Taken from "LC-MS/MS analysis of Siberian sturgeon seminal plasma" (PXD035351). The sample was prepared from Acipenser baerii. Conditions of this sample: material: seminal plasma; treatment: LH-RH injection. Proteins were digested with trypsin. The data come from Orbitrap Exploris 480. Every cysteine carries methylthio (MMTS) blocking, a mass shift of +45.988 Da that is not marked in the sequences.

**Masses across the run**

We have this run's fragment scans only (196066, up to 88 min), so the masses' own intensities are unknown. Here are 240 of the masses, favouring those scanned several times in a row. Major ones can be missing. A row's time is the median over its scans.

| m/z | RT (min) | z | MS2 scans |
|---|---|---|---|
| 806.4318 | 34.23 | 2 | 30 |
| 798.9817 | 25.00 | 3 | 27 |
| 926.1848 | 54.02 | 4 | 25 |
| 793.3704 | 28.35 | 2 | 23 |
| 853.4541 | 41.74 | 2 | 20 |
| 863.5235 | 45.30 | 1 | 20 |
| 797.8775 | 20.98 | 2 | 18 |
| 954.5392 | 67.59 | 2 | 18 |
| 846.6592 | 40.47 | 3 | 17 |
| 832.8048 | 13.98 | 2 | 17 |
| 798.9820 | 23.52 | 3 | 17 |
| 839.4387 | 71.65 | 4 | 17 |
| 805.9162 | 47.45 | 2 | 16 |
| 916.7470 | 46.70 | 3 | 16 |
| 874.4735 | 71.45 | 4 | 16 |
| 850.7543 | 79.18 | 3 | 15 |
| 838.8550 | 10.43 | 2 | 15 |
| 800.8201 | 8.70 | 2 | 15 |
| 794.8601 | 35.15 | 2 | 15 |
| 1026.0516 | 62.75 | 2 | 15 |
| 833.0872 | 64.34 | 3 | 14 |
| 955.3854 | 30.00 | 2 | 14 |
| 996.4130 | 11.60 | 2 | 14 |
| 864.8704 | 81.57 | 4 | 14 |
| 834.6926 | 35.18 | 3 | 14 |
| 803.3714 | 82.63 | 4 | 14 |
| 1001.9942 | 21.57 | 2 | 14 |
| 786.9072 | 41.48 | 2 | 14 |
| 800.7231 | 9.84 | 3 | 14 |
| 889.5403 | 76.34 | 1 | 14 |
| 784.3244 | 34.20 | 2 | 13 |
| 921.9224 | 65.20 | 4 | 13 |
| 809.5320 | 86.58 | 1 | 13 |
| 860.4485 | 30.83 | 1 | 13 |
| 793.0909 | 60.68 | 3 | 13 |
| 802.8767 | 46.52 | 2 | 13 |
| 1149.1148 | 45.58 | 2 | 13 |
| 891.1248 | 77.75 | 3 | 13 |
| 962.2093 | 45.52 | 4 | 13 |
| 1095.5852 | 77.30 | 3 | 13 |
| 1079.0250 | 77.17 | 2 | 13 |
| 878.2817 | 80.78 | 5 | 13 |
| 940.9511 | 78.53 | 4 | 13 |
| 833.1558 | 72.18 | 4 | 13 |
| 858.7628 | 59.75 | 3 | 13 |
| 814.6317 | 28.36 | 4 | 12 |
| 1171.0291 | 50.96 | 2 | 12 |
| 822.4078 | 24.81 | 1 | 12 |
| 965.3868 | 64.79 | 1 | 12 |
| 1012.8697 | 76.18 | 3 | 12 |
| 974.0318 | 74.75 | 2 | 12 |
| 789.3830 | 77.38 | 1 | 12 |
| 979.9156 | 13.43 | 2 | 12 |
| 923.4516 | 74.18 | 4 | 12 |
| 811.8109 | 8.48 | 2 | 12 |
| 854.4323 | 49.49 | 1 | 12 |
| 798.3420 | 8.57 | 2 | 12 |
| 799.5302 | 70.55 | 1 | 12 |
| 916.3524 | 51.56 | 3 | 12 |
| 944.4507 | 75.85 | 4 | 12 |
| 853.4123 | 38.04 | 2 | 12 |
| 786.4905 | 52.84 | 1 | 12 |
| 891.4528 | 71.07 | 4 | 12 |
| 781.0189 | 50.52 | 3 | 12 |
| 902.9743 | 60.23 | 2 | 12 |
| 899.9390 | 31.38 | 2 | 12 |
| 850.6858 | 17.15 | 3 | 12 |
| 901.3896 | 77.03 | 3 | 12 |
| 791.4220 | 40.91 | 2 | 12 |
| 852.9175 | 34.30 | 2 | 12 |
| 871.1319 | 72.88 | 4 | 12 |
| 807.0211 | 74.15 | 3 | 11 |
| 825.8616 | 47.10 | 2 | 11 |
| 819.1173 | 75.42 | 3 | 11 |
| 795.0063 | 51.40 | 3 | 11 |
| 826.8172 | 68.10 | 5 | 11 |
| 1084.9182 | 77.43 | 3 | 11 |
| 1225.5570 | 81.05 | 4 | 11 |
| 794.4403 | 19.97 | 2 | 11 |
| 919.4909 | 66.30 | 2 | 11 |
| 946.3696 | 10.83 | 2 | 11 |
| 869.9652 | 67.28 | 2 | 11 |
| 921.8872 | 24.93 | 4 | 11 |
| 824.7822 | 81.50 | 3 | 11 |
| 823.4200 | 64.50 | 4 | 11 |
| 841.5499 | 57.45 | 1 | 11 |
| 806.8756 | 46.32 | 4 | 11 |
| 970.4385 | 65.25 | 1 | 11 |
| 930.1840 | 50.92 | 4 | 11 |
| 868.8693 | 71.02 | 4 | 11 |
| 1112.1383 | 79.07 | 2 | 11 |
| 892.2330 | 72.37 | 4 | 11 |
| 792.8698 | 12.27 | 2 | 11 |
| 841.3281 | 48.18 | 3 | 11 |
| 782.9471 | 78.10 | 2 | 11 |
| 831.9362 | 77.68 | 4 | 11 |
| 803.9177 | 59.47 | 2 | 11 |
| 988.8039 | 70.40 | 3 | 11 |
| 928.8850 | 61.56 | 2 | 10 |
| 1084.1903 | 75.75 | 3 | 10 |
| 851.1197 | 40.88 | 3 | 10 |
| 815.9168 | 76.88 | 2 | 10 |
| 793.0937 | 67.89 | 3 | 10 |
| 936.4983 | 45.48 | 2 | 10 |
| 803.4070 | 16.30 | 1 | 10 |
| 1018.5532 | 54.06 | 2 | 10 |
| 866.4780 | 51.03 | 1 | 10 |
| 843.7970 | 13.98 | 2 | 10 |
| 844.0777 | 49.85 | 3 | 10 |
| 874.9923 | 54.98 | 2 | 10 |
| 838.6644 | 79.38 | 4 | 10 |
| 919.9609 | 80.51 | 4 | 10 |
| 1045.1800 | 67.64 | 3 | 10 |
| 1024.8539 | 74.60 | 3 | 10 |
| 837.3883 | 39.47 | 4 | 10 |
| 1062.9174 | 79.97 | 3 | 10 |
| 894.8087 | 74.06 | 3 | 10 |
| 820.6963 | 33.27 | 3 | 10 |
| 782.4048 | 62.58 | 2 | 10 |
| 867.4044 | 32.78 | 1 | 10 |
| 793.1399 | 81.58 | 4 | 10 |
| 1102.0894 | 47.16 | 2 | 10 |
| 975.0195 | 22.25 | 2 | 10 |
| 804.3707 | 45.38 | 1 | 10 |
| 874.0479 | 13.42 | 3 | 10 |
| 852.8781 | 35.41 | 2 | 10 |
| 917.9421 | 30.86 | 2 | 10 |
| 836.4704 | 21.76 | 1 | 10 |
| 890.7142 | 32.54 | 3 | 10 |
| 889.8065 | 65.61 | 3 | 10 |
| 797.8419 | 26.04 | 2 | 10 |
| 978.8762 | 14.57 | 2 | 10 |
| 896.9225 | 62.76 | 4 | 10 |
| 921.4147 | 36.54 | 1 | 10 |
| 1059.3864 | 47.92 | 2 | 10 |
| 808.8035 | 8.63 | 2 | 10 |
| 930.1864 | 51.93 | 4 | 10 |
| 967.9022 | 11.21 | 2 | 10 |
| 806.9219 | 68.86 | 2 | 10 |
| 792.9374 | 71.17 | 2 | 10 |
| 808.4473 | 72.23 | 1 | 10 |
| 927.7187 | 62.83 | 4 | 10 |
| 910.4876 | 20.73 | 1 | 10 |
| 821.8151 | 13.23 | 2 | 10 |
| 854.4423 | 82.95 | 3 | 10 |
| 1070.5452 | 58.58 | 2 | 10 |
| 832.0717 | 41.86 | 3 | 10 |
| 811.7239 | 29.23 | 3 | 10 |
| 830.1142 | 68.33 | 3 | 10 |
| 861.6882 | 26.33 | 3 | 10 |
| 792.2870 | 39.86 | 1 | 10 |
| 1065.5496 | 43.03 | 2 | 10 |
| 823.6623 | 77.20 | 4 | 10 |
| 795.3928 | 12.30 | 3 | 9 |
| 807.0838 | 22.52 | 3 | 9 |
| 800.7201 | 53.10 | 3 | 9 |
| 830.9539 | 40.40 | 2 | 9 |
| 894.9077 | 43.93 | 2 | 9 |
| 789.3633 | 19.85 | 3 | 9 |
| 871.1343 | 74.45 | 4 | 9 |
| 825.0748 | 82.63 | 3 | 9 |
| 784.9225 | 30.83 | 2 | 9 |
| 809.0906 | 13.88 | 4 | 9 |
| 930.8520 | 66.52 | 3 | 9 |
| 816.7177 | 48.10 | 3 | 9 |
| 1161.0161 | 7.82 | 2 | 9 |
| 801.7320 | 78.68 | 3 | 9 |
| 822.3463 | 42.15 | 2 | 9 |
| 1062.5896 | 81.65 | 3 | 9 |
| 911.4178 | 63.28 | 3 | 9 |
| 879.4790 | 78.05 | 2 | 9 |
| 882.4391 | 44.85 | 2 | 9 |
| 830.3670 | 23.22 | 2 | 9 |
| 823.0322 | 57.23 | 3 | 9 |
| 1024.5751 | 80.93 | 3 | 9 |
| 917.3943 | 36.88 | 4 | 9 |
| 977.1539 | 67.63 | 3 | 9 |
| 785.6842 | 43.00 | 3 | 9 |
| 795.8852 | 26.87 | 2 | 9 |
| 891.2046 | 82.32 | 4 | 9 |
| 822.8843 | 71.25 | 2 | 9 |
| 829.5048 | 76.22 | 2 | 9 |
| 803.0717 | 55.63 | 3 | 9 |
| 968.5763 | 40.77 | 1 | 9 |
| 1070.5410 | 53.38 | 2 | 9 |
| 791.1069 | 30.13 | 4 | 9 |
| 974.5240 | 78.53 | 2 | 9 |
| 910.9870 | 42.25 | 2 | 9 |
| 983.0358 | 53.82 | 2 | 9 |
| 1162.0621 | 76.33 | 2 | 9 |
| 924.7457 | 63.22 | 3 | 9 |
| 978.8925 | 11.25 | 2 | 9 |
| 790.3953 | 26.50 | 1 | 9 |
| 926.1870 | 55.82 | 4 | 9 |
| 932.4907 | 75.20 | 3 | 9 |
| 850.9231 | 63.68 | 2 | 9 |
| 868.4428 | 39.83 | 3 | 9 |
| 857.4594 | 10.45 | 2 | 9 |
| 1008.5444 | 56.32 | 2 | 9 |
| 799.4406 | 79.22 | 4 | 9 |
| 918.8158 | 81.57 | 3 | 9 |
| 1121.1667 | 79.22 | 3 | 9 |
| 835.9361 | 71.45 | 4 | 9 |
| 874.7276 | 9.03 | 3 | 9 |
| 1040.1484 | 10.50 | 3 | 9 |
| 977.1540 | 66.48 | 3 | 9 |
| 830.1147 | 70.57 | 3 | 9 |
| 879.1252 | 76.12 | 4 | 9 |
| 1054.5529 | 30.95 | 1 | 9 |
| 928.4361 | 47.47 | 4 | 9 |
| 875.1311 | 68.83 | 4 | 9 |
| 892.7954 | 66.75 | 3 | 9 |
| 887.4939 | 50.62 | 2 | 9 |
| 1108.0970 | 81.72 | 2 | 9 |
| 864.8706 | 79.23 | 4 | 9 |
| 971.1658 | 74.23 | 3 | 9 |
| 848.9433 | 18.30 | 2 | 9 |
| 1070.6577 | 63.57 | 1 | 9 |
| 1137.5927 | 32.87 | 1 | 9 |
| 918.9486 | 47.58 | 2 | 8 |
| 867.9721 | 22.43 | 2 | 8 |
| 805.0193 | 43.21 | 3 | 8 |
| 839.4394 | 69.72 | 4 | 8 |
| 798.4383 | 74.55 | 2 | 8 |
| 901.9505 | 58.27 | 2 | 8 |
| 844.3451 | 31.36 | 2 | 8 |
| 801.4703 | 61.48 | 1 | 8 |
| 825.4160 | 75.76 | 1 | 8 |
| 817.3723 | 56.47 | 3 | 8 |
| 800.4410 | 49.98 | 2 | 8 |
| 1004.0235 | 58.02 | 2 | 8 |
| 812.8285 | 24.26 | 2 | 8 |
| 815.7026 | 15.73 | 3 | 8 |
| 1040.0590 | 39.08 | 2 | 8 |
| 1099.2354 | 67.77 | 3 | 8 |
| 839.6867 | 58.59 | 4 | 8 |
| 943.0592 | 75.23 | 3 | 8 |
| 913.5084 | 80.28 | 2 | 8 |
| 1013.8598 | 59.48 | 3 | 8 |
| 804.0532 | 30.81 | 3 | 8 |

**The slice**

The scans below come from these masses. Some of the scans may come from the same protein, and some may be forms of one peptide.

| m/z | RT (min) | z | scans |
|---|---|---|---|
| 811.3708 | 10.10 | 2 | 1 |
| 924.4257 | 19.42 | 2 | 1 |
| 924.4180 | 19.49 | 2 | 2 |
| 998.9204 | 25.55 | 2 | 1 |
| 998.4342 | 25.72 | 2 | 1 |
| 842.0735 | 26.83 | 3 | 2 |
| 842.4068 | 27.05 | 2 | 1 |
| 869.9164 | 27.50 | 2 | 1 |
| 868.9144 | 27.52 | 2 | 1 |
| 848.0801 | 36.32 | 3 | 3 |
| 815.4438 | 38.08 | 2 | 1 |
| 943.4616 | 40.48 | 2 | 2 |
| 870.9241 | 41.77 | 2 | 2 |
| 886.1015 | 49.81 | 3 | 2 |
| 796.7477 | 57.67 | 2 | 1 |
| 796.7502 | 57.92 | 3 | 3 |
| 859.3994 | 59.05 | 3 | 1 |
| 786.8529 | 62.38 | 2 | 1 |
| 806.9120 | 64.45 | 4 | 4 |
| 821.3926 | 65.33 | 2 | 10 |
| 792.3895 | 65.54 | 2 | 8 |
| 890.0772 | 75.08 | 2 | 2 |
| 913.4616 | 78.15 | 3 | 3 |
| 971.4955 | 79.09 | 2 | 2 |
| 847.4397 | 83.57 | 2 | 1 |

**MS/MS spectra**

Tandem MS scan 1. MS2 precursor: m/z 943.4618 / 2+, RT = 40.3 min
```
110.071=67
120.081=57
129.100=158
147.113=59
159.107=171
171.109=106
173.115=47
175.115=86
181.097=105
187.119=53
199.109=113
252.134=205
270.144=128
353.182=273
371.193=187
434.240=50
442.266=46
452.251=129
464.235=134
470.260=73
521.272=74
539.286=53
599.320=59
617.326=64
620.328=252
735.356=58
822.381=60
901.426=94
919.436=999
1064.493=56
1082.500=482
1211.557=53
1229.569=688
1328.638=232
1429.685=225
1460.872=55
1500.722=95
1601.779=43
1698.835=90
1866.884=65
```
Labelled peaks: 147.113 [y1] | 464.235 [y4] | 620.328 [y6] | 735.356 [y7] | 822.381 [y8] | 919.436 [y9] | 1082.500 [y10] | 1229.569 [y11] | 1328.638 [y12] | 1429.685 [y13] | 1500.722 [y14] | 1601.779 [y15] | 1698.835 [y16] | 901.426 [y9-H2O] | 1064.493 [y10-H2O] | 1211.557 [y11-H2O] | 539.286 [b6-H2O] | 181.097 [internal-PT-H2O] | 199.109 [internal-PT] | 252.134 [internal-PTA-H2O] | 270.144 [internal-PTA] | 371.193 [internal-PTAT] | 470.260 [internal-PTATV] | 617.326 [internal-PTATVF] | 120.081 [immonium F]
Call: SVPTATVFYPSDGVSTEK as its M+1 isotope
Match confidence: high
From: transketolase (EOD39_16817, A0A444V504, Acipenser ruthenus)

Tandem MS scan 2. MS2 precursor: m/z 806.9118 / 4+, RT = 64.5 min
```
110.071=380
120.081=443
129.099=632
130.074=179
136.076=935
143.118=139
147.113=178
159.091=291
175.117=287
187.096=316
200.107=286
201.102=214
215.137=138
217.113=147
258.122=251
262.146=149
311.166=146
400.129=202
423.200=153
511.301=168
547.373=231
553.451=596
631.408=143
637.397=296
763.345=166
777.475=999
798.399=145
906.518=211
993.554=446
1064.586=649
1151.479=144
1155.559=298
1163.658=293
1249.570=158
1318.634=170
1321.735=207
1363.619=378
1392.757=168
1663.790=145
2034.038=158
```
Labelled peaks: 175.117 [y1] | 777.475 [y7] | 906.518 [y8] | 993.554 [y9] | 1064.586 [y10] | 1163.658 [y11] | 1321.735 [y13] | 1392.757 [y14] | 1249.570 [b10] | 1363.619 [b12] | 110.071 [immonium H] | 136.076 [immonium Y]
Call: IVTVEDHYYEGGIGEAVASAVASEPGIVVHR
Match confidence: fairly high
From: transketolase (EOD39_16817, A0A444V504, Acipenser ruthenus)

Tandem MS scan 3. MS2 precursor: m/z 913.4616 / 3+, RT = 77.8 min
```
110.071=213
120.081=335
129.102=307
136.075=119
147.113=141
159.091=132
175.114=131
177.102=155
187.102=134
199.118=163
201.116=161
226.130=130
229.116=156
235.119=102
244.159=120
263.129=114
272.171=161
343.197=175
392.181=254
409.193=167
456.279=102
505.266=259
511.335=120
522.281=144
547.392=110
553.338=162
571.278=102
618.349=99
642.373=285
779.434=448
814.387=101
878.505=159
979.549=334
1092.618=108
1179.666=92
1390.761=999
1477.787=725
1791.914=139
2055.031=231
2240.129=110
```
Labelled peaks: 272.171 [y2] | 642.373 [y5] | 779.434 [y6] | 878.505 [y7] | 979.549 [y8] | 1092.618 [y9] | 1179.666 [y10] | 1390.761 [y12] | 1477.787 [y13] | 2055.031 [y18] | 229.116 [b2] | 571.278 [b6] | 110.071 [immonium H] | 120.081 [immonium F] | 159.091 [immonium W]
Call: LDSPTGIDFSEVSPNSLTVHWLAPR
Match confidence: high
From: Fibronectin (EOD39_11461, A0A662YS68, Acipenser ruthenus)

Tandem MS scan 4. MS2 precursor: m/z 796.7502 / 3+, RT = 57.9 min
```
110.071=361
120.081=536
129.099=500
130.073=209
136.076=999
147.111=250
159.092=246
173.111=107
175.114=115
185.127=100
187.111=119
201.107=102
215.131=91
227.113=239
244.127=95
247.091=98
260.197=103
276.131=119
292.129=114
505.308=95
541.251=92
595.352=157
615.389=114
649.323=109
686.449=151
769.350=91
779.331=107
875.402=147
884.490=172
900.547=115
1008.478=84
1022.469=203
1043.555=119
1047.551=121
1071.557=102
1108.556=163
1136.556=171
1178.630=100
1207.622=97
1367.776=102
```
Labelled peaks: 147.111 [y1] | 260.197 [y2] | 686.449 [y6] | 900.547 [y8] | 1178.630 [y10] | 884.490 [b8] | 1047.551 [b9] | 136.076 [immonium Y]
Call: KKAENIAEYYDYDVALIELK
Match confidence: fairly high
From: Complement factor B-like (Cfb, A0AAD8FP59, Acipenser oxyrinchus)

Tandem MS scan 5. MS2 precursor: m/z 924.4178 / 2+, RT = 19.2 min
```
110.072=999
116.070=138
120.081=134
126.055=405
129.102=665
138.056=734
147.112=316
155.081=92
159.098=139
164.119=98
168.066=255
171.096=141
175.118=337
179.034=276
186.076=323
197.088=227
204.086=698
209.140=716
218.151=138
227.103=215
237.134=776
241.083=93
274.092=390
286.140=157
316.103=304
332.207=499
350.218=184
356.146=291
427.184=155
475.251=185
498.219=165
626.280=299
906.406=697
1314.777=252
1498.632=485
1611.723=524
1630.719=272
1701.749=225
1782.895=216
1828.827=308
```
Labelled peaks: 147.112 [y1] | 218.151 [y2] | 475.251 [y4] | 1498.632 [y13] | 1611.723 [y14] | 237.134 [b2] | 350.218 [b3] | 1630.719 [b14] | 1701.749 [b15] | 129.102 [y1-H2O] | 332.207 [b3-H2O] | 209.140 [a2] | 110.072 [immonium H] | 120.081 [immonium F]
Call: HVLTSAHCFTTEEQAK
Match confidence: fairly high
From: Complement factor B-like (Cfb, A0AAD8FP59, Acipenser oxyrinchus)

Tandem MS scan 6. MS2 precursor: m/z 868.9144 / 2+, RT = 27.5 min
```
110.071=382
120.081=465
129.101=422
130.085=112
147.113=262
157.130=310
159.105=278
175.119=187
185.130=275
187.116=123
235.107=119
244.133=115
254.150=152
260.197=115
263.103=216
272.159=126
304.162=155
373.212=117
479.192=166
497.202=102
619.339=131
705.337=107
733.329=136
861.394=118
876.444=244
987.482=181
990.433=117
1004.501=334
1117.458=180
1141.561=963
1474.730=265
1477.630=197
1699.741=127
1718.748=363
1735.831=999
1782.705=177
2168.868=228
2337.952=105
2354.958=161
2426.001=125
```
Labelled peaks: 147.113 [y1] | 260.197 [y2] | 619.339 [y6] | 876.444 [y8] | 1004.501 [y9] | 1141.561 [y10] | 1474.730 [y13] | 263.103 [b2] | 497.202 [b4] | 733.329 [b6] | 861.394 [b7] | 990.433 [b8] | 1477.630 [b13] | 130.085 [y1-NH3] | 987.482 [y9-NH3] | 479.192 [b4-H2O] | 235.107 [a2] | 705.337 [a6] | 110.071 [immonium H] | 120.081 [immonium F]
Call: FDFSVHQEQSGTNIK
Match confidence: high
From: Complement factor B-like (Cfb, A0AAD8FP59, Acipenser oxyrinchus)

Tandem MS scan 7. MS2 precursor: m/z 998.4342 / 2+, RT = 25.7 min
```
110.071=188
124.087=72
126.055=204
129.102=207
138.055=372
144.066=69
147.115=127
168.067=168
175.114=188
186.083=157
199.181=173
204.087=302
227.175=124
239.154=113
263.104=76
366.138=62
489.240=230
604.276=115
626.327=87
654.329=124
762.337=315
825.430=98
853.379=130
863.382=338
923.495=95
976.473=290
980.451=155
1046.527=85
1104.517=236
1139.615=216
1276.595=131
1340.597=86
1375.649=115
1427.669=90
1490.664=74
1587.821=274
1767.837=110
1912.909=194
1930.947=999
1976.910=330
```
Labelled peaks: 489.240 [y4] | 604.276 [y5] | 762.337 [y7] | 863.382 [y8] | 976.473 [y9] | 1104.517 [y10] | 263.104 [b2]
Call: FDEDDNGVQLTGTN[Deamidated]GQER
Match confidence: fairly high
From: Fibronectin (EOD39_11461, A0A662YS68, Acipenser ruthenus)

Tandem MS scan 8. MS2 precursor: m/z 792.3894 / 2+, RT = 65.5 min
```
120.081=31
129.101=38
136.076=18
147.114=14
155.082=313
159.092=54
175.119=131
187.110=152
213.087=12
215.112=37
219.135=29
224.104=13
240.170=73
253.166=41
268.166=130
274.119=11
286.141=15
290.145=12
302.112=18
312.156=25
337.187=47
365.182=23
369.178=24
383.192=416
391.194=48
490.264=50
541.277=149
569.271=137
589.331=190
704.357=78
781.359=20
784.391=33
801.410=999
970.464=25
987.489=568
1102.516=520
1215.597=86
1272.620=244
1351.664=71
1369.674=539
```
Labelled peaks: 175.119 [y1] | 290.145 [y2] | 391.194 [y3] | 490.264 [y4] | 589.331 [y5] | 704.357 [y6] | 801.410 [y7] | 987.489 [y8] | 1102.516 [y9] | 1215.597 [y10] | 1272.620 [y11] | 1369.674 [y12] | 312.156 [b3] | 369.178 [b4] | 970.464 [y8-NH3] | 1351.664 [y12-H2O] | 187.110 [a2] | 155.082 [internal-PG] | 213.087 [internal-PD] | 268.166 [internal-PGI] | 274.119 [internal-DW-CO] | 286.141 [internal-GID] | 302.112 [internal-DW] | 383.192 [internal-PGID] | 569.271 [internal-PGIDW] | 159.092 [immonium W]
Call: DVPGIDWPDVVTDR
Match confidence: high
From: Complement factor B-like (Cfb, A0AAD8FP59, Acipenser oxyrinchus)

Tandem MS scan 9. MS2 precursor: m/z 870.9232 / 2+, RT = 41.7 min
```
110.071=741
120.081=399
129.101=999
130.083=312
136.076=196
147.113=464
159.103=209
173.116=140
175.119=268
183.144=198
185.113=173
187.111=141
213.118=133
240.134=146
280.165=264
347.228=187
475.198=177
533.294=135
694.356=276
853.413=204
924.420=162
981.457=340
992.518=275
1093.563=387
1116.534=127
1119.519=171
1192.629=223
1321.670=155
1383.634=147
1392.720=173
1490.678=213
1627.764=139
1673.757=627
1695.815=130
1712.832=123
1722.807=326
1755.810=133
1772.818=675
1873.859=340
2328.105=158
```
Labelled peaks: 175.119 [y1] | 694.356 [y6] | 992.518 [y9] | 1093.563 [y10] | 1192.629 [y11] | 1321.670 [y12] | 1392.720 [y13] | 120.081 [immonium F] | 136.076 [immonium Y]
Call: NSFAEVTGLQPGTTYR
Match confidence: fairly high
From: Fibronectin (EOD39_11461, A0A662YS68, Acipenser ruthenus)

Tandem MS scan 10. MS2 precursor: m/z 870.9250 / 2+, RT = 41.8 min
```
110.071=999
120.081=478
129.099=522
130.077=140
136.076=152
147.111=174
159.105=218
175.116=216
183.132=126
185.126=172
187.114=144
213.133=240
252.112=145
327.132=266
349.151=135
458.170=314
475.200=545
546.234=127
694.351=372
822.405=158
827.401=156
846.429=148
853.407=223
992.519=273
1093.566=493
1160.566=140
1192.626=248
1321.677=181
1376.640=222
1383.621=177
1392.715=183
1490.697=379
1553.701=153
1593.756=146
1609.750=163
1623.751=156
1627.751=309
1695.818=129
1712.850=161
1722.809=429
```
The same precursor as scan 9 and at about the same time. Recurring here: that scan's y1, y6, y9, y10, y11, y12 and y13.
Labelled peaks: 175.116 [y1] | 694.351 [y6] | 822.405 [y7] | 992.519 [y9] | 1093.566 [y10] | 1192.626 [y11] | 1321.677 [y12] | 1392.715 [y13] | 349.151 [b3] | 120.081 [immonium F] | 136.076 [immonium Y]
Call: NSFAEVTGLQPGTTYR
Match confidence: fairly high
From: Fibronectin (EOD39_11461, A0A662YS68, Acipenser ruthenus)

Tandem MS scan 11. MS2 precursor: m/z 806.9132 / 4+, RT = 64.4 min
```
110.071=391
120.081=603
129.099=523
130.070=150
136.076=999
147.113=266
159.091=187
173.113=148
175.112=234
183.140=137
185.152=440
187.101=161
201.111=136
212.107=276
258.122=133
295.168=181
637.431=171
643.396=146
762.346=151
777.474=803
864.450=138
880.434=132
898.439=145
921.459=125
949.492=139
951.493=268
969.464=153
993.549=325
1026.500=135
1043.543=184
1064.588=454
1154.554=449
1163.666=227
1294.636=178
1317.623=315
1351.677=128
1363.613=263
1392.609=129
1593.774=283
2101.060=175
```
Same precursor as scan 2 and at about the same time. The peaks in common include scan 2's b12, y7, y9, y10 and y11.
Labelled peaks: 777.474 [y7] | 993.549 [y9] | 1064.588 [y10] | 1163.666 [y11] | 1363.613 [b12] | 110.071 [immonium H] | 136.076 [immonium Y]
Call: IVTVEDHYYEGGIGEAVASAVASEPGIVVHR
Match confidence: low
From: transketolase (EOD39_16817, A0A444V504, Acipenser ruthenus), if the peptide is right

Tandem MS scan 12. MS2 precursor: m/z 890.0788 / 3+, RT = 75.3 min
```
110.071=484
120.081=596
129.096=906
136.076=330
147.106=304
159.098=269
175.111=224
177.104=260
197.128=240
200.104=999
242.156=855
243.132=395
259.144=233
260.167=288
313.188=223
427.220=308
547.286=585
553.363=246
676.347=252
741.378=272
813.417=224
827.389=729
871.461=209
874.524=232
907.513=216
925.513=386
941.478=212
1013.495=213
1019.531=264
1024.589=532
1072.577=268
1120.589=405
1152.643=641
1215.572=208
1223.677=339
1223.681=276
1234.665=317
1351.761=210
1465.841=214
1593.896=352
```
Labelled peaks: 827.389 [y7] | 1013.495 [y9] | 1215.572 [y11] | 120.081 [immonium F] | 136.076 [immonium Y]
Call: KLAETFEQM[Oxidation]IDESDSVGLCGLYR as its M+2 isotope
Match confidence: low
From: Complement factor B-like (Cfb, A0AAD8FP59, Acipenser oxyrinchus), if the peptide is right

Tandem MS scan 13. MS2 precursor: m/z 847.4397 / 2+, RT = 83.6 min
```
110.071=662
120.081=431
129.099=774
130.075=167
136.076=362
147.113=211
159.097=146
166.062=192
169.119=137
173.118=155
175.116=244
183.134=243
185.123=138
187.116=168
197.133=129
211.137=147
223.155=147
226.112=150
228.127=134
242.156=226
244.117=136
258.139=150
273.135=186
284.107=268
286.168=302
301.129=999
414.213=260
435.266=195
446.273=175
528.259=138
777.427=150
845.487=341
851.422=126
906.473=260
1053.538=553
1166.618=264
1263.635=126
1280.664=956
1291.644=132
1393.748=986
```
Labelled peaks: 175.116 [y1] | 435.266 [y3] | 777.427 [y6] | 906.473 [y7] | 1053.538 [y8] | 1166.618 [y9] | 1280.664 [y10] | 1393.748 [y11] | 301.129 [b2] | 414.213 [b3] | 528.259 [b4] | 1263.635 [y10-NH3] | 273.135 [a2] | 110.071 [immonium H] | 120.081 [immonium F] | 136.076 [immonium Y]
Call: YHINLFEVQDFLR
Match confidence: high
From: Complement factor B-like (Cfb, A0AAD8FP59, Acipenser oxyrinchus)

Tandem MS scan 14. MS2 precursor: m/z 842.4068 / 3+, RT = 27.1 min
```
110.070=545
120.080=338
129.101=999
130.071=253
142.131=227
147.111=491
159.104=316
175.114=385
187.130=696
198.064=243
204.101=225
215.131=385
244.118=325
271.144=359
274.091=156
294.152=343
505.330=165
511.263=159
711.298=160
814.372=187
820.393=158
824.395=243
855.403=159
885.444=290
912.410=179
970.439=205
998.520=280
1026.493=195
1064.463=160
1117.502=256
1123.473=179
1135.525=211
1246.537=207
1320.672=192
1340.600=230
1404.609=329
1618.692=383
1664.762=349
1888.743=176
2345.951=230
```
Labelled peaks: 147.111 [y1] | 1135.525 [y10] | 820.393 [y14^2] | 885.444 [b8] | 998.520 [b9] | 129.101 [y1-H2O] | 1117.502 [y10-H2O] | 120.080 [immonium F]
Call: TSRPENTVIYNNNEDFQVGQAK as its M+1 isotope
Match confidence: low
Not ruled out: TSRPENTVIYNN[Deamidated]NEDFQVGQAK - very low
The 1 Da shift has two readings: isotope or deamidation.
From: transketolase (EOD39_16817, A0A444V504, Acipenser ruthenus), if the peptide is right

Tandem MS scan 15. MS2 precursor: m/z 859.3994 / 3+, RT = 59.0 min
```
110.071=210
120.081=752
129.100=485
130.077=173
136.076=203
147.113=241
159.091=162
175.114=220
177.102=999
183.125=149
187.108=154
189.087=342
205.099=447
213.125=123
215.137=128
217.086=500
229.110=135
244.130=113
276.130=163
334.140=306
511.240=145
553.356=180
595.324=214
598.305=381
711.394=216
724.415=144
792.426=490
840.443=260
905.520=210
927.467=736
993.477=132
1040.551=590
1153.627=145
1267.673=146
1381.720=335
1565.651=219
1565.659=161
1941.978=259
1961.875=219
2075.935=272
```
Labelled peaks: 598.305 [y5] | 711.394 [y6] | 840.443 [y7] | 927.467 [y8] | 1040.551 [y9] | 1153.627 [y10] | 1267.673 [y11] | 1381.720 [y12] | 1941.978 [y18] | 217.086 [b2] | 1961.875 [b19-NH3] | 189.087 [a2] | 110.071 [immonium H]
Call: SESDSESGESTVNNLLSELGTQHR
Match confidence: fairly high
From: Neuropeptide B (EOD39_0811, A0A662Z269, Acipenser ruthenus)

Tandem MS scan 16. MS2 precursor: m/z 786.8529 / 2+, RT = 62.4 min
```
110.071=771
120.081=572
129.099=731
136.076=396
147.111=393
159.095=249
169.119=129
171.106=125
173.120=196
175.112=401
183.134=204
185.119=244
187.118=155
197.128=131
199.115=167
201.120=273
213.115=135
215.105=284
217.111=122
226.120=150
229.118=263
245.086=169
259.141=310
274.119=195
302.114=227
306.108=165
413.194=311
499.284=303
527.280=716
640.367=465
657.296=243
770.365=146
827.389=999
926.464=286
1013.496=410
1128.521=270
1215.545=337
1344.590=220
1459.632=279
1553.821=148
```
Labelled peaks: 657.296 [y5] | 770.365 [y6] | 827.389 [y7] | 926.464 [y8] | 1013.496 [y9] | 1128.521 [y10] | 1215.545 [y11] | 1344.590 [y12] | 1459.632 [y13] | 229.118 [b2] | 201.120 [a2] | 136.076 [immonium Y]
Call: IDESDSVGLCGLYR
Match confidence: high
From: Complement factor B-like (Cfb, A0AAD8FP59, Acipenser oxyrinchus)

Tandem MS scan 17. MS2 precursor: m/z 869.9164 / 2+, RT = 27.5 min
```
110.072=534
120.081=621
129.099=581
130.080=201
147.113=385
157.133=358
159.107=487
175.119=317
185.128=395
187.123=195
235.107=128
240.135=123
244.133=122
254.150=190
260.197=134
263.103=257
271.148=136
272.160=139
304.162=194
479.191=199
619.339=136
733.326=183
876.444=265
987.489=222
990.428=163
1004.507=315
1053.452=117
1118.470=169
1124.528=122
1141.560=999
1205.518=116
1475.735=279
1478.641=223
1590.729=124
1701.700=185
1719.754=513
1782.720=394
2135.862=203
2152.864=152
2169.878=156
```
Labelled peaks: 147.113 [y1] | 260.197 [y2] | 619.339 [y6] | 876.444 [y8] | 1004.507 [y9] | 1141.560 [y10] | 263.103 [b2] | 733.326 [b6] | 990.428 [b8] | 1118.470 [b9] | 1205.518 [b10] | 1590.729 [b14] | 987.489 [y9-NH3] | 1124.528 [y10-NH3] | 479.191 [b4-H2O] | 235.107 [a2] | 110.072 [immonium H] | 120.081 [immonium F]
Call: FDFSVHQEQSGTNIK as its M+2 isotope
Match confidence: high
From: Complement factor B-like (Cfb, A0AAD8FP59, Acipenser oxyrinchus)

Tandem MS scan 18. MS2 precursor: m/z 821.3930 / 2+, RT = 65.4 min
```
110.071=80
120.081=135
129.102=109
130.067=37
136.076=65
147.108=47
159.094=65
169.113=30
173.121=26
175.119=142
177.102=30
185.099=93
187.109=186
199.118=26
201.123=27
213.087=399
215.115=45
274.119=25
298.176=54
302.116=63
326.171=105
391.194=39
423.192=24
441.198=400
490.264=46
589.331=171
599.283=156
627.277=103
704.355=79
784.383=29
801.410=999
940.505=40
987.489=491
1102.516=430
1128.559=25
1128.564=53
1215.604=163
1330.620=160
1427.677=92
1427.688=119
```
Labelled peaks: 175.119 [y1] | 391.194 [y3] | 490.264 [y4] | 589.331 [y5] | 704.355 [y6] | 801.410 [y7] | 987.489 [y8] | 1102.516 [y9] | 1215.604 [y10] | 1330.620 [y11] | 1427.677 [y12] | 784.383 [y7-NH3] | 187.109 [a2] | 201.123 [internal-VT] | 213.087 [internal-PD] | 274.119 [internal-DW-CO] | 302.116 [internal-DW] | 326.171 [internal-PDI] | 441.198 [internal-PDID] | 627.277 [internal-PDIDW] | 159.094 [immonium W]
Call: DVPDIDWPDVVTDR
Match confidence: high
From: a variant or close relative of Complement factor B-like (Cfb, A0AAD8FP59, Acipenser oxyrinchus)

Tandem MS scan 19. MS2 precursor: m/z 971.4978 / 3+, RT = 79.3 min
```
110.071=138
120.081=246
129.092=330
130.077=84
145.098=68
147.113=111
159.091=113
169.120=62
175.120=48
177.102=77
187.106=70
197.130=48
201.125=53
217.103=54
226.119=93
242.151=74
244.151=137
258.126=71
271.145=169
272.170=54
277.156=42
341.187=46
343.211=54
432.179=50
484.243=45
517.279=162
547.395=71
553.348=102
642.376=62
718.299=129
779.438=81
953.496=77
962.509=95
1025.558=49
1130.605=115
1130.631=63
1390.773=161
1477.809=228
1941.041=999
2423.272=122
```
Labelled peaks: 175.120 [y1] | 272.170 [y2] | 343.211 [y3] | 642.376 [y5] | 779.438 [y6] | 1390.773 [y12] | 1477.809 [y13] | 2423.272 [y22] | 962.509 [y8-NH3] | 145.098 [a2] | 484.243 [internal-PTGID] | 110.071 [immonium H] | 120.081 [immonium F] | 159.091 [immonium W]
Call: TALDSPTGIDFSEVSPNSLTVHWLAPR as its M+2 isotope
Match confidence: fairly high
From: Fibronectin (EOD39_11461, A0A662YS68, Acipenser ruthenus)

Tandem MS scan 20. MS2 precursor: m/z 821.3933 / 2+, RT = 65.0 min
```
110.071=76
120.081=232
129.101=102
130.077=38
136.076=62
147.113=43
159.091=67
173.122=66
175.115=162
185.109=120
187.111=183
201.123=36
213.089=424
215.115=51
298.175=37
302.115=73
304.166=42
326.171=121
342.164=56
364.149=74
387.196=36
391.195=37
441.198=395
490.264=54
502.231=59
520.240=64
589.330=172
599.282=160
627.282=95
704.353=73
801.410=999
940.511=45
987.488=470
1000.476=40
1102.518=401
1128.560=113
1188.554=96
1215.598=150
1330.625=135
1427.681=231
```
The same precursor as scan 18 and at about the same time. The peaks in common include scan 18's y5, y6, y7, y8, y9, y10, y11 and y12.
Labelled peaks: 391.195 [y3] | 490.264 [y4] | 589.330 [y5] | 704.353 [y6] | 801.410 [y7] | 987.488 [y8] | 1102.518 [y9] | 1215.598 [y10] | 1330.625 [y11] | 1427.681 [y12] | 187.111 [a2] | 201.123 [internal-VT] | 213.089 [internal-PD] | 302.115 [internal-DW] | 326.171 [internal-PDI] | 441.198 [internal-PDID] | 627.282 [internal-PDIDW] | 159.091 [immonium W]
Call: DVPDIDWPDVVTDR
Match confidence: high
From: a variant or close relative of Complement factor B-like (Cfb, A0AAD8FP59, Acipenser oxyrinchus)

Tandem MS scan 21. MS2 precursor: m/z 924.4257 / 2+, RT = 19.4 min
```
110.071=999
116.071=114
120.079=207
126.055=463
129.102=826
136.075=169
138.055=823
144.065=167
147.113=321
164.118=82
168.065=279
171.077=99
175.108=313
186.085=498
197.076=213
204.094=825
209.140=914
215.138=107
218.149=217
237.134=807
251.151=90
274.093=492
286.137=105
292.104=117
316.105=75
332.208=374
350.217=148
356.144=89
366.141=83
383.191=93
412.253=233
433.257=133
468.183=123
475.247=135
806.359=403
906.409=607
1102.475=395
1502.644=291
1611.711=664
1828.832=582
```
Same precursor as scan 5 and at about the same time. Recurring here: that scan's b2, b3, y1, y2, y4 and y14.
Labelled peaks: 147.113 [y1] | 218.149 [y2] | 475.247 [y4] | 1611.711 [y14] | 806.359 [y14^2] | 237.134 [b2] | 350.217 [b3] | 1502.644 [b13] | 129.102 [y1-H2O] | 332.208 [b3-H2O] | 433.257 [b4-H2O] | 209.140 [a2] | 215.138 [internal-LT] | 110.071 [immonium H] | 120.079 [immonium F]
Call: HVLTSAHCFTTEEQAK
Match confidence: fairly high
From: Complement factor B-like (Cfb, A0AAD8FP59, Acipenser oxyrinchus)

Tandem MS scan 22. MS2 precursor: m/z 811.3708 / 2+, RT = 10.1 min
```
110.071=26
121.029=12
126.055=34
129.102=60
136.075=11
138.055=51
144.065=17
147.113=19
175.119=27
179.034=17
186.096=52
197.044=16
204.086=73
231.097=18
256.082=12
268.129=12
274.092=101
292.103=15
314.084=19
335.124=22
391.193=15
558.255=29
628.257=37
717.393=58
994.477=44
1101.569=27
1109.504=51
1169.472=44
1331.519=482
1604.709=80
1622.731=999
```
Labelled peaks: 175.119 [y1] | 391.193 [y3] | 717.393 [y7] | 994.477 [y9] | 1109.504 [y10] | 628.257 [b6]
Call: [Gln->pyro-Glu]-QSGKEDCKGAVVSER
Match confidence: fairly high
From: Complement factor B-like (Cfb, A0AAD8FP59, Acipenser oxyrinchus)

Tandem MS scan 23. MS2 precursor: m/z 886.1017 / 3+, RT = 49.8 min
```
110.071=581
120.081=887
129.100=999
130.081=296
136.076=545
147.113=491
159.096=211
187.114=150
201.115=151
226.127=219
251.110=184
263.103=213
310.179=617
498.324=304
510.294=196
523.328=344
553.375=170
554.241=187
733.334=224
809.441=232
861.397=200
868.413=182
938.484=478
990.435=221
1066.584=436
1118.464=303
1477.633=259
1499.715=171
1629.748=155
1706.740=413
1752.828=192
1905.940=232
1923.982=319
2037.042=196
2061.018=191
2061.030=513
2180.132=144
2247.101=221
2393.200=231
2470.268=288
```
Compared with scan 6, this peptide measures about 919.47 Da heavier. Recurring here: scan 6's b2, b6, b7, b8, b13 and y1. Moved by the same mass: that scan's y9 to 1923.982 (y17 here), y10 to 2061.030 (y18 here).
Labelled peaks: 147.113 [y1] | 310.179 [y2] | 510.294 [y4] | 809.441 [y7] | 938.484 [y8] | 1066.584 [y9] | 1923.982 [y17] | 2061.030 [y18] | 2247.101 [y20] | 263.103 [b2] | 733.334 [b6] | 861.397 [b7] | 990.435 [b8] | 1477.633 [b13] | 1905.940 [y17-H2O] | 110.071 [immonium H] | 120.081 [immonium F] | 136.076 [immonium Y]
Call: FDFSVHQEQSGTNIKEALDTVYK
Match confidence: high
From: Complement factor B-like (Cfb, A0AAD8FP59, Acipenser oxyrinchus)

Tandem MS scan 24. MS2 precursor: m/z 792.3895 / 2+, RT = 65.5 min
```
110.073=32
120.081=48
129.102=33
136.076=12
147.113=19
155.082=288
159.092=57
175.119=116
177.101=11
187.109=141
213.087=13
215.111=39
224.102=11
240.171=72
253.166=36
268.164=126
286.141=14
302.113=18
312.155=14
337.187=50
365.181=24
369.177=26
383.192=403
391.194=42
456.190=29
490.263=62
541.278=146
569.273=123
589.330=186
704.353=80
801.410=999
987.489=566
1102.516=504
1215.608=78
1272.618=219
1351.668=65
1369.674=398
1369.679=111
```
Same precursor as scan 8 and at about the same time. Shared peaks include scan 8's y5, y6, y7, y8, y9, y10, y11 and y12.
Labelled peaks: 175.119 [y1] | 391.194 [y3] | 490.263 [y4] | 589.330 [y5] | 704.353 [y6] | 801.410 [y7] | 987.489 [y8] | 1102.516 [y9] | 1215.608 [y10] | 1272.618 [y11] | 1369.674 [y12] | 312.155 [b3] | 369.177 [b4] | 1351.668 [y12-H2O] | 187.109 [a2] | 155.082 [internal-PG] | 213.087 [internal-PD] | 268.164 [internal-PGI] | 286.141 [internal-GID] | 302.113 [internal-DW] | 383.192 [internal-PGID] | 569.273 [internal-PGIDW] | 159.092 [immonium W]
Call: DVPGIDWPDVVTDR
Match confidence: high
From: Complement factor B-like (Cfb, A0AAD8FP59, Acipenser oxyrinchus)

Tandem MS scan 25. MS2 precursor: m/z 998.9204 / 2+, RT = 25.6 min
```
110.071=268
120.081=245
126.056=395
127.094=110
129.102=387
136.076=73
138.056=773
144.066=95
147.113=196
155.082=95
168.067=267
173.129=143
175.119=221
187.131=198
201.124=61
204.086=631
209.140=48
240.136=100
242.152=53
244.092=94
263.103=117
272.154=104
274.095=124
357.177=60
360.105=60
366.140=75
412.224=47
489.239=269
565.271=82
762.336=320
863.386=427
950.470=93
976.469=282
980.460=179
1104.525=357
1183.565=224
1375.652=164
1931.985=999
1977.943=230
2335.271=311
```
Against scan 7, the neutral mass is about 0.97 Da heavier. Shared peaks include that scan's b2, y4, y7, y8, y9 and y10.
Labelled peaks: 175.119 [y1] | 489.239 [y4] | 762.336 [y7] | 863.386 [y8] | 976.469 [y9] | 1104.525 [y10] | 1375.652 [y13] | 263.103 [b2] | 360.105 [internal-DED] | 120.081 [immonium F]
Call: FDEDDN[Deamidated]GVQLTGTN[Deamidated]GQER
Match confidence: fairly high
From: Fibronectin (EOD39_11461, A0A662YS68, Acipenser ruthenus)

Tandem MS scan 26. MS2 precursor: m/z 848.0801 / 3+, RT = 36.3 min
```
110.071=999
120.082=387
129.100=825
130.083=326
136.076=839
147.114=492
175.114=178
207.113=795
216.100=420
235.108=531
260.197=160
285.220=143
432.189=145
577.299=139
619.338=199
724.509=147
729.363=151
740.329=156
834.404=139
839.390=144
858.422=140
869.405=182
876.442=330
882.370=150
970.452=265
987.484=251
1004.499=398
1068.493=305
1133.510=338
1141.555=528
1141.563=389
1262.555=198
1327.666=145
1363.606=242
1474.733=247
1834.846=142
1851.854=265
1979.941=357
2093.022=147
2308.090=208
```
Against scan 6, this peptide measures about 805.40 Da heavier. Shared peaks include that scan's y1, y2, y6, y8, y9, y10 and y13. Shifted by that mass: scan 6's b2 to 1068.493 (b9 here).
Labelled peaks: 147.114 [y1] | 260.197 [y2] | 619.338 [y6] | 876.442 [y8] | 1004.499 [y9] | 1141.563 [y10] | 1327.666 [y12] | 1474.733 [y13] | 2308.090 [y20] | 235.108 [b2] | 1068.493 [b9] | 858.422 [y8-H2O] | 987.484 [y9-NH3] | 729.363 [y13-NH3^2] | 1133.510 [b20-NH3^2] | 207.113 [a2] | 216.100 [internal-QS] | 110.071 [immonium H] | 120.082 [immonium F] | 136.076 [immonium Y]
Call: AYDQLSKFDFSVHQEQSGTNIK
Match confidence: fairly high
From: Complement factor B-like (Cfb, A0AAD8FP59, Acipenser oxyrinchus)

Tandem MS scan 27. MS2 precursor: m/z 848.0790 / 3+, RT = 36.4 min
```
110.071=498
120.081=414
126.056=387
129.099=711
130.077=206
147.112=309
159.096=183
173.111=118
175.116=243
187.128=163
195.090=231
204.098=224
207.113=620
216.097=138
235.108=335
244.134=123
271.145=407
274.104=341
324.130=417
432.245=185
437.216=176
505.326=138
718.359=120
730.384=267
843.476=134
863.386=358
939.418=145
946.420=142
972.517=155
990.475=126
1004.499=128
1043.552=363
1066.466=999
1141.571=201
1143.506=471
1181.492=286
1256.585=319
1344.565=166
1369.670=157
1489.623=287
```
Same precursor as scan 26 and at about the same time. Recurring here: that scan's b2, y1, y9 and y10.
Labelled peaks: 147.112 [y1] | 1004.499 [y9] | 1141.571 [y10] | 235.108 [b2] | 730.384 [y7-NH3] | 207.113 [a2] | 110.071 [immonium H] | 120.081 [immonium F]
Call: AYDQLSKFDFSVHQEQSGTNIK
Match confidence: low
From: Complement factor B-like (Cfb, A0AAD8FP59, Acipenser oxyrinchus), if the peptide is right

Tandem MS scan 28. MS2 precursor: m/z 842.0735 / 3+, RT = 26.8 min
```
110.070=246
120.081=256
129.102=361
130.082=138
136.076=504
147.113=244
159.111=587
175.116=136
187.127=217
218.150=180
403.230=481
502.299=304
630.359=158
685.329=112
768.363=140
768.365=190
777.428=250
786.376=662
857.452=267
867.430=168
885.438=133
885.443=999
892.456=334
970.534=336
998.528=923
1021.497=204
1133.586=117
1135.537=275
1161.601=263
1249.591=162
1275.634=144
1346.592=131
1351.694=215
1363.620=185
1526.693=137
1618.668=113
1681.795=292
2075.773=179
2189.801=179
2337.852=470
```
Labelled peaks: 147.113 [y1] | 218.150 [y2] | 403.230 [y4] | 502.299 [y5] | 630.359 [y6] | 777.428 [y7] | 892.456 [y8] | 1021.497 [y9] | 1135.537 [y10] | 1249.591 [y11] | 1363.620 [y12] | 1526.693 [y13] | 685.329 [b6] | 786.376 [b7] | 885.443 [b8] | 998.528 [b9] | 1161.601 [b10] | 1275.634 [b11] | 129.102 [y1-H2O] | 1346.592 [y12-NH3] | 768.363 [b7-H2O] | 867.430 [b8-H2O] | 857.452 [a8] | 970.534 [a9] | 120.081 [immonium F] | 136.076 [immonium Y]
Call: TSRPENTVIYNNNEDFQVGQAK
Match confidence: high
From: transketolase (EOD39_16817, A0A444V504, Acipenser ruthenus)

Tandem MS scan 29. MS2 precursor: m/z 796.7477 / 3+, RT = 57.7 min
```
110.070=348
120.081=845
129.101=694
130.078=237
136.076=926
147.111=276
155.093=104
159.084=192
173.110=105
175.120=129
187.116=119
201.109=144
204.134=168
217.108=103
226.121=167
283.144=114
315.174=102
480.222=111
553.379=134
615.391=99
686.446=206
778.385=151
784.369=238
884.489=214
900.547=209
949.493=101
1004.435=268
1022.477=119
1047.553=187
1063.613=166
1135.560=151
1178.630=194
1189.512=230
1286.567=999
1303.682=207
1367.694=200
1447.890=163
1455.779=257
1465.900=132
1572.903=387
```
Same precursor as scan 4 and at about the same time. Shared peaks include scan 4's b8, b9, y1, y6, y8 and y10.
Labelled peaks: 147.111 [y1] | 686.446 [y6] | 900.547 [y8] | 1063.613 [y9] | 1178.630 [y10] | 129.101 [b2^2] | 884.489 [b8] | 1047.553 [b9] | 1022.477 [y17-NH3^2] | 136.076 [immonium Y]
Call: KKAENIAEYYDYDVALIELK
Match confidence: fairly high
From: Complement factor B-like (Cfb, A0AAD8FP59, Acipenser oxyrinchus)

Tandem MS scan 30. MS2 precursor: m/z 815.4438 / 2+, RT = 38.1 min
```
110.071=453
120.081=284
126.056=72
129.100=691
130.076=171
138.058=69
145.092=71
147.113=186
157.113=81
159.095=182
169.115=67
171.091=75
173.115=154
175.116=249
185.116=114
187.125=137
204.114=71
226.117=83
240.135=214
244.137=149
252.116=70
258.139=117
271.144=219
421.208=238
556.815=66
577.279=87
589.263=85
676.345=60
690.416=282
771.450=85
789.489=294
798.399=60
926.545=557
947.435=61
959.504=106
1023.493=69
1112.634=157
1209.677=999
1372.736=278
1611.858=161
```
Labelled peaks: 175.116 [y1] | 690.416 [y6] | 789.489 [y7] | 926.545 [y8] | 1112.634 [y9] | 556.815 [y9^2] | 1209.677 [y10] | 1372.736 [y11] | 421.208 [b3] | 240.135 [b2-H2O] | 110.071 [immonium H]
Call: EKYPWHVSITITR
Match confidence: high
From: Complement factor B-like (Cfb, A0AAD8FP59, Acipenser oxyrinchus)

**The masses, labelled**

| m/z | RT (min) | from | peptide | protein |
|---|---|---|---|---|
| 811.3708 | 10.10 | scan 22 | [Gln->pyro-Glu]-QSGKEDCKGAVVSER | Cfb |
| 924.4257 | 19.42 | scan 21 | HVLTSAHCFTTEEQAK | Cfb |
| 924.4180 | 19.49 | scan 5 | HVLTSAHCFTTEEQAK | Cfb |
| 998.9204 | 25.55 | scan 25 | FDEDDN[Deamidated]GVQLTGTN[Deamidated]GQER | Fibronectin (A0A662YS68) |
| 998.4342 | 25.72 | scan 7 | FDEDDNGVQLTGTN[Deamidated]GQER | Fibronectin (A0A662YS68) |
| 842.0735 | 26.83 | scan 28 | TSRPENTVIYNNNEDFQVGQAK | transketolase (A0A444V504) |
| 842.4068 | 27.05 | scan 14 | TSRPENTVIYNNNEDFQVGQAK as its M+1 isotope (uncertain) | transketolase (A0A444V504), if the peptide is right |
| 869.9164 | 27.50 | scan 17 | FDFSVHQEQSGTNIK as its M+2 isotope | Cfb |
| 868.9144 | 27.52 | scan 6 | FDFSVHQEQSGTNIK | Cfb |
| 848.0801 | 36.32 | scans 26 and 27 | AYDQLSKFDFSVHQEQSGTNIK | Cfb |
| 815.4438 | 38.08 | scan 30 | EKYPWHVSITITR | Cfb |
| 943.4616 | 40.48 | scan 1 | SVPTATVFYPSDGVSTEK as its M+1 isotope | transketolase (A0A444V504) |
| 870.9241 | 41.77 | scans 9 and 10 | NSFAEVTGLQPGTTYR | Fibronectin (A0A662YS68) |
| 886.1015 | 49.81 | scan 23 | FDFSVHQEQSGTNIKEALDTVYK | Cfb |
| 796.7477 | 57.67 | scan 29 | KKAENIAEYYDYDVALIELK | Cfb |
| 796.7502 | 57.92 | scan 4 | KKAENIAEYYDYDVALIELK | Cfb |
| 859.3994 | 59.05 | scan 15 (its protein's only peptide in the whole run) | SESDSESGESTVNNLLSELGTQHR | Neuropeptide B (A0A662Z269) (rests on one peptide) |
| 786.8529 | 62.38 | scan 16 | IDESDSVGLCGLYR | Cfb |
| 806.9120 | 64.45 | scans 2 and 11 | IVTVEDHYYEGGIGEAVASAVASEPGIVVHR | transketolase (A0A444V504) |
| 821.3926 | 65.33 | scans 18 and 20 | DVPDIDWPDVVTDR | a variant or close relative of Cfb |
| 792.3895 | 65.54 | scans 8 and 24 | DVPGIDWPDVVTDR | Cfb |
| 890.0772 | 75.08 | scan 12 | KLAETFEQM[Oxidation]IDESDSVGLCGLYR as its M+2 isotope (only a guess) | Cfb, if the peptide is right |
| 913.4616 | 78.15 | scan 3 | LDSPTGIDFSEVSPNSLTVHWLAPR | Fibronectin (A0A662YS68) |
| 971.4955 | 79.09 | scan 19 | TALDSPTGIDFSEVSPNSLTVHWLAPR as its M+2 isotope | Fibronectin (A0A662YS68) |
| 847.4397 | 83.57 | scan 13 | YHINLFEVQDFLR | Cfb |

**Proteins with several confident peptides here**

- Scans 1, 2 and 28: 3 peptides of transketolase (EOD39_16817, A0A444V504, Acipenser ruthenus). These scans cover residues 125-142, 158-179 and 242-272 of its 313 residues. Scans 11 and 14 may belong here too.
- Scans 3, 7, 9, 10, 19 and 25: 4 peptides of Fibronectin (EOD39_11461, A0A662YS68, Acipenser ruthenus). These scans cover residues 904-919, 1436-1462 and 2122-2139 of its 2491 residues.
- Scans 4, 5, 6, 8, 13, 16, 17, 18, 20, 21, 22, 23, 24, 26, 29 and 30: 11 peptides of Complement factor B-like (Cfb, A0AAD8FP59, Acipenser oxyrinchus) or of its close relatives. Scans 12 and 27 may belong here too.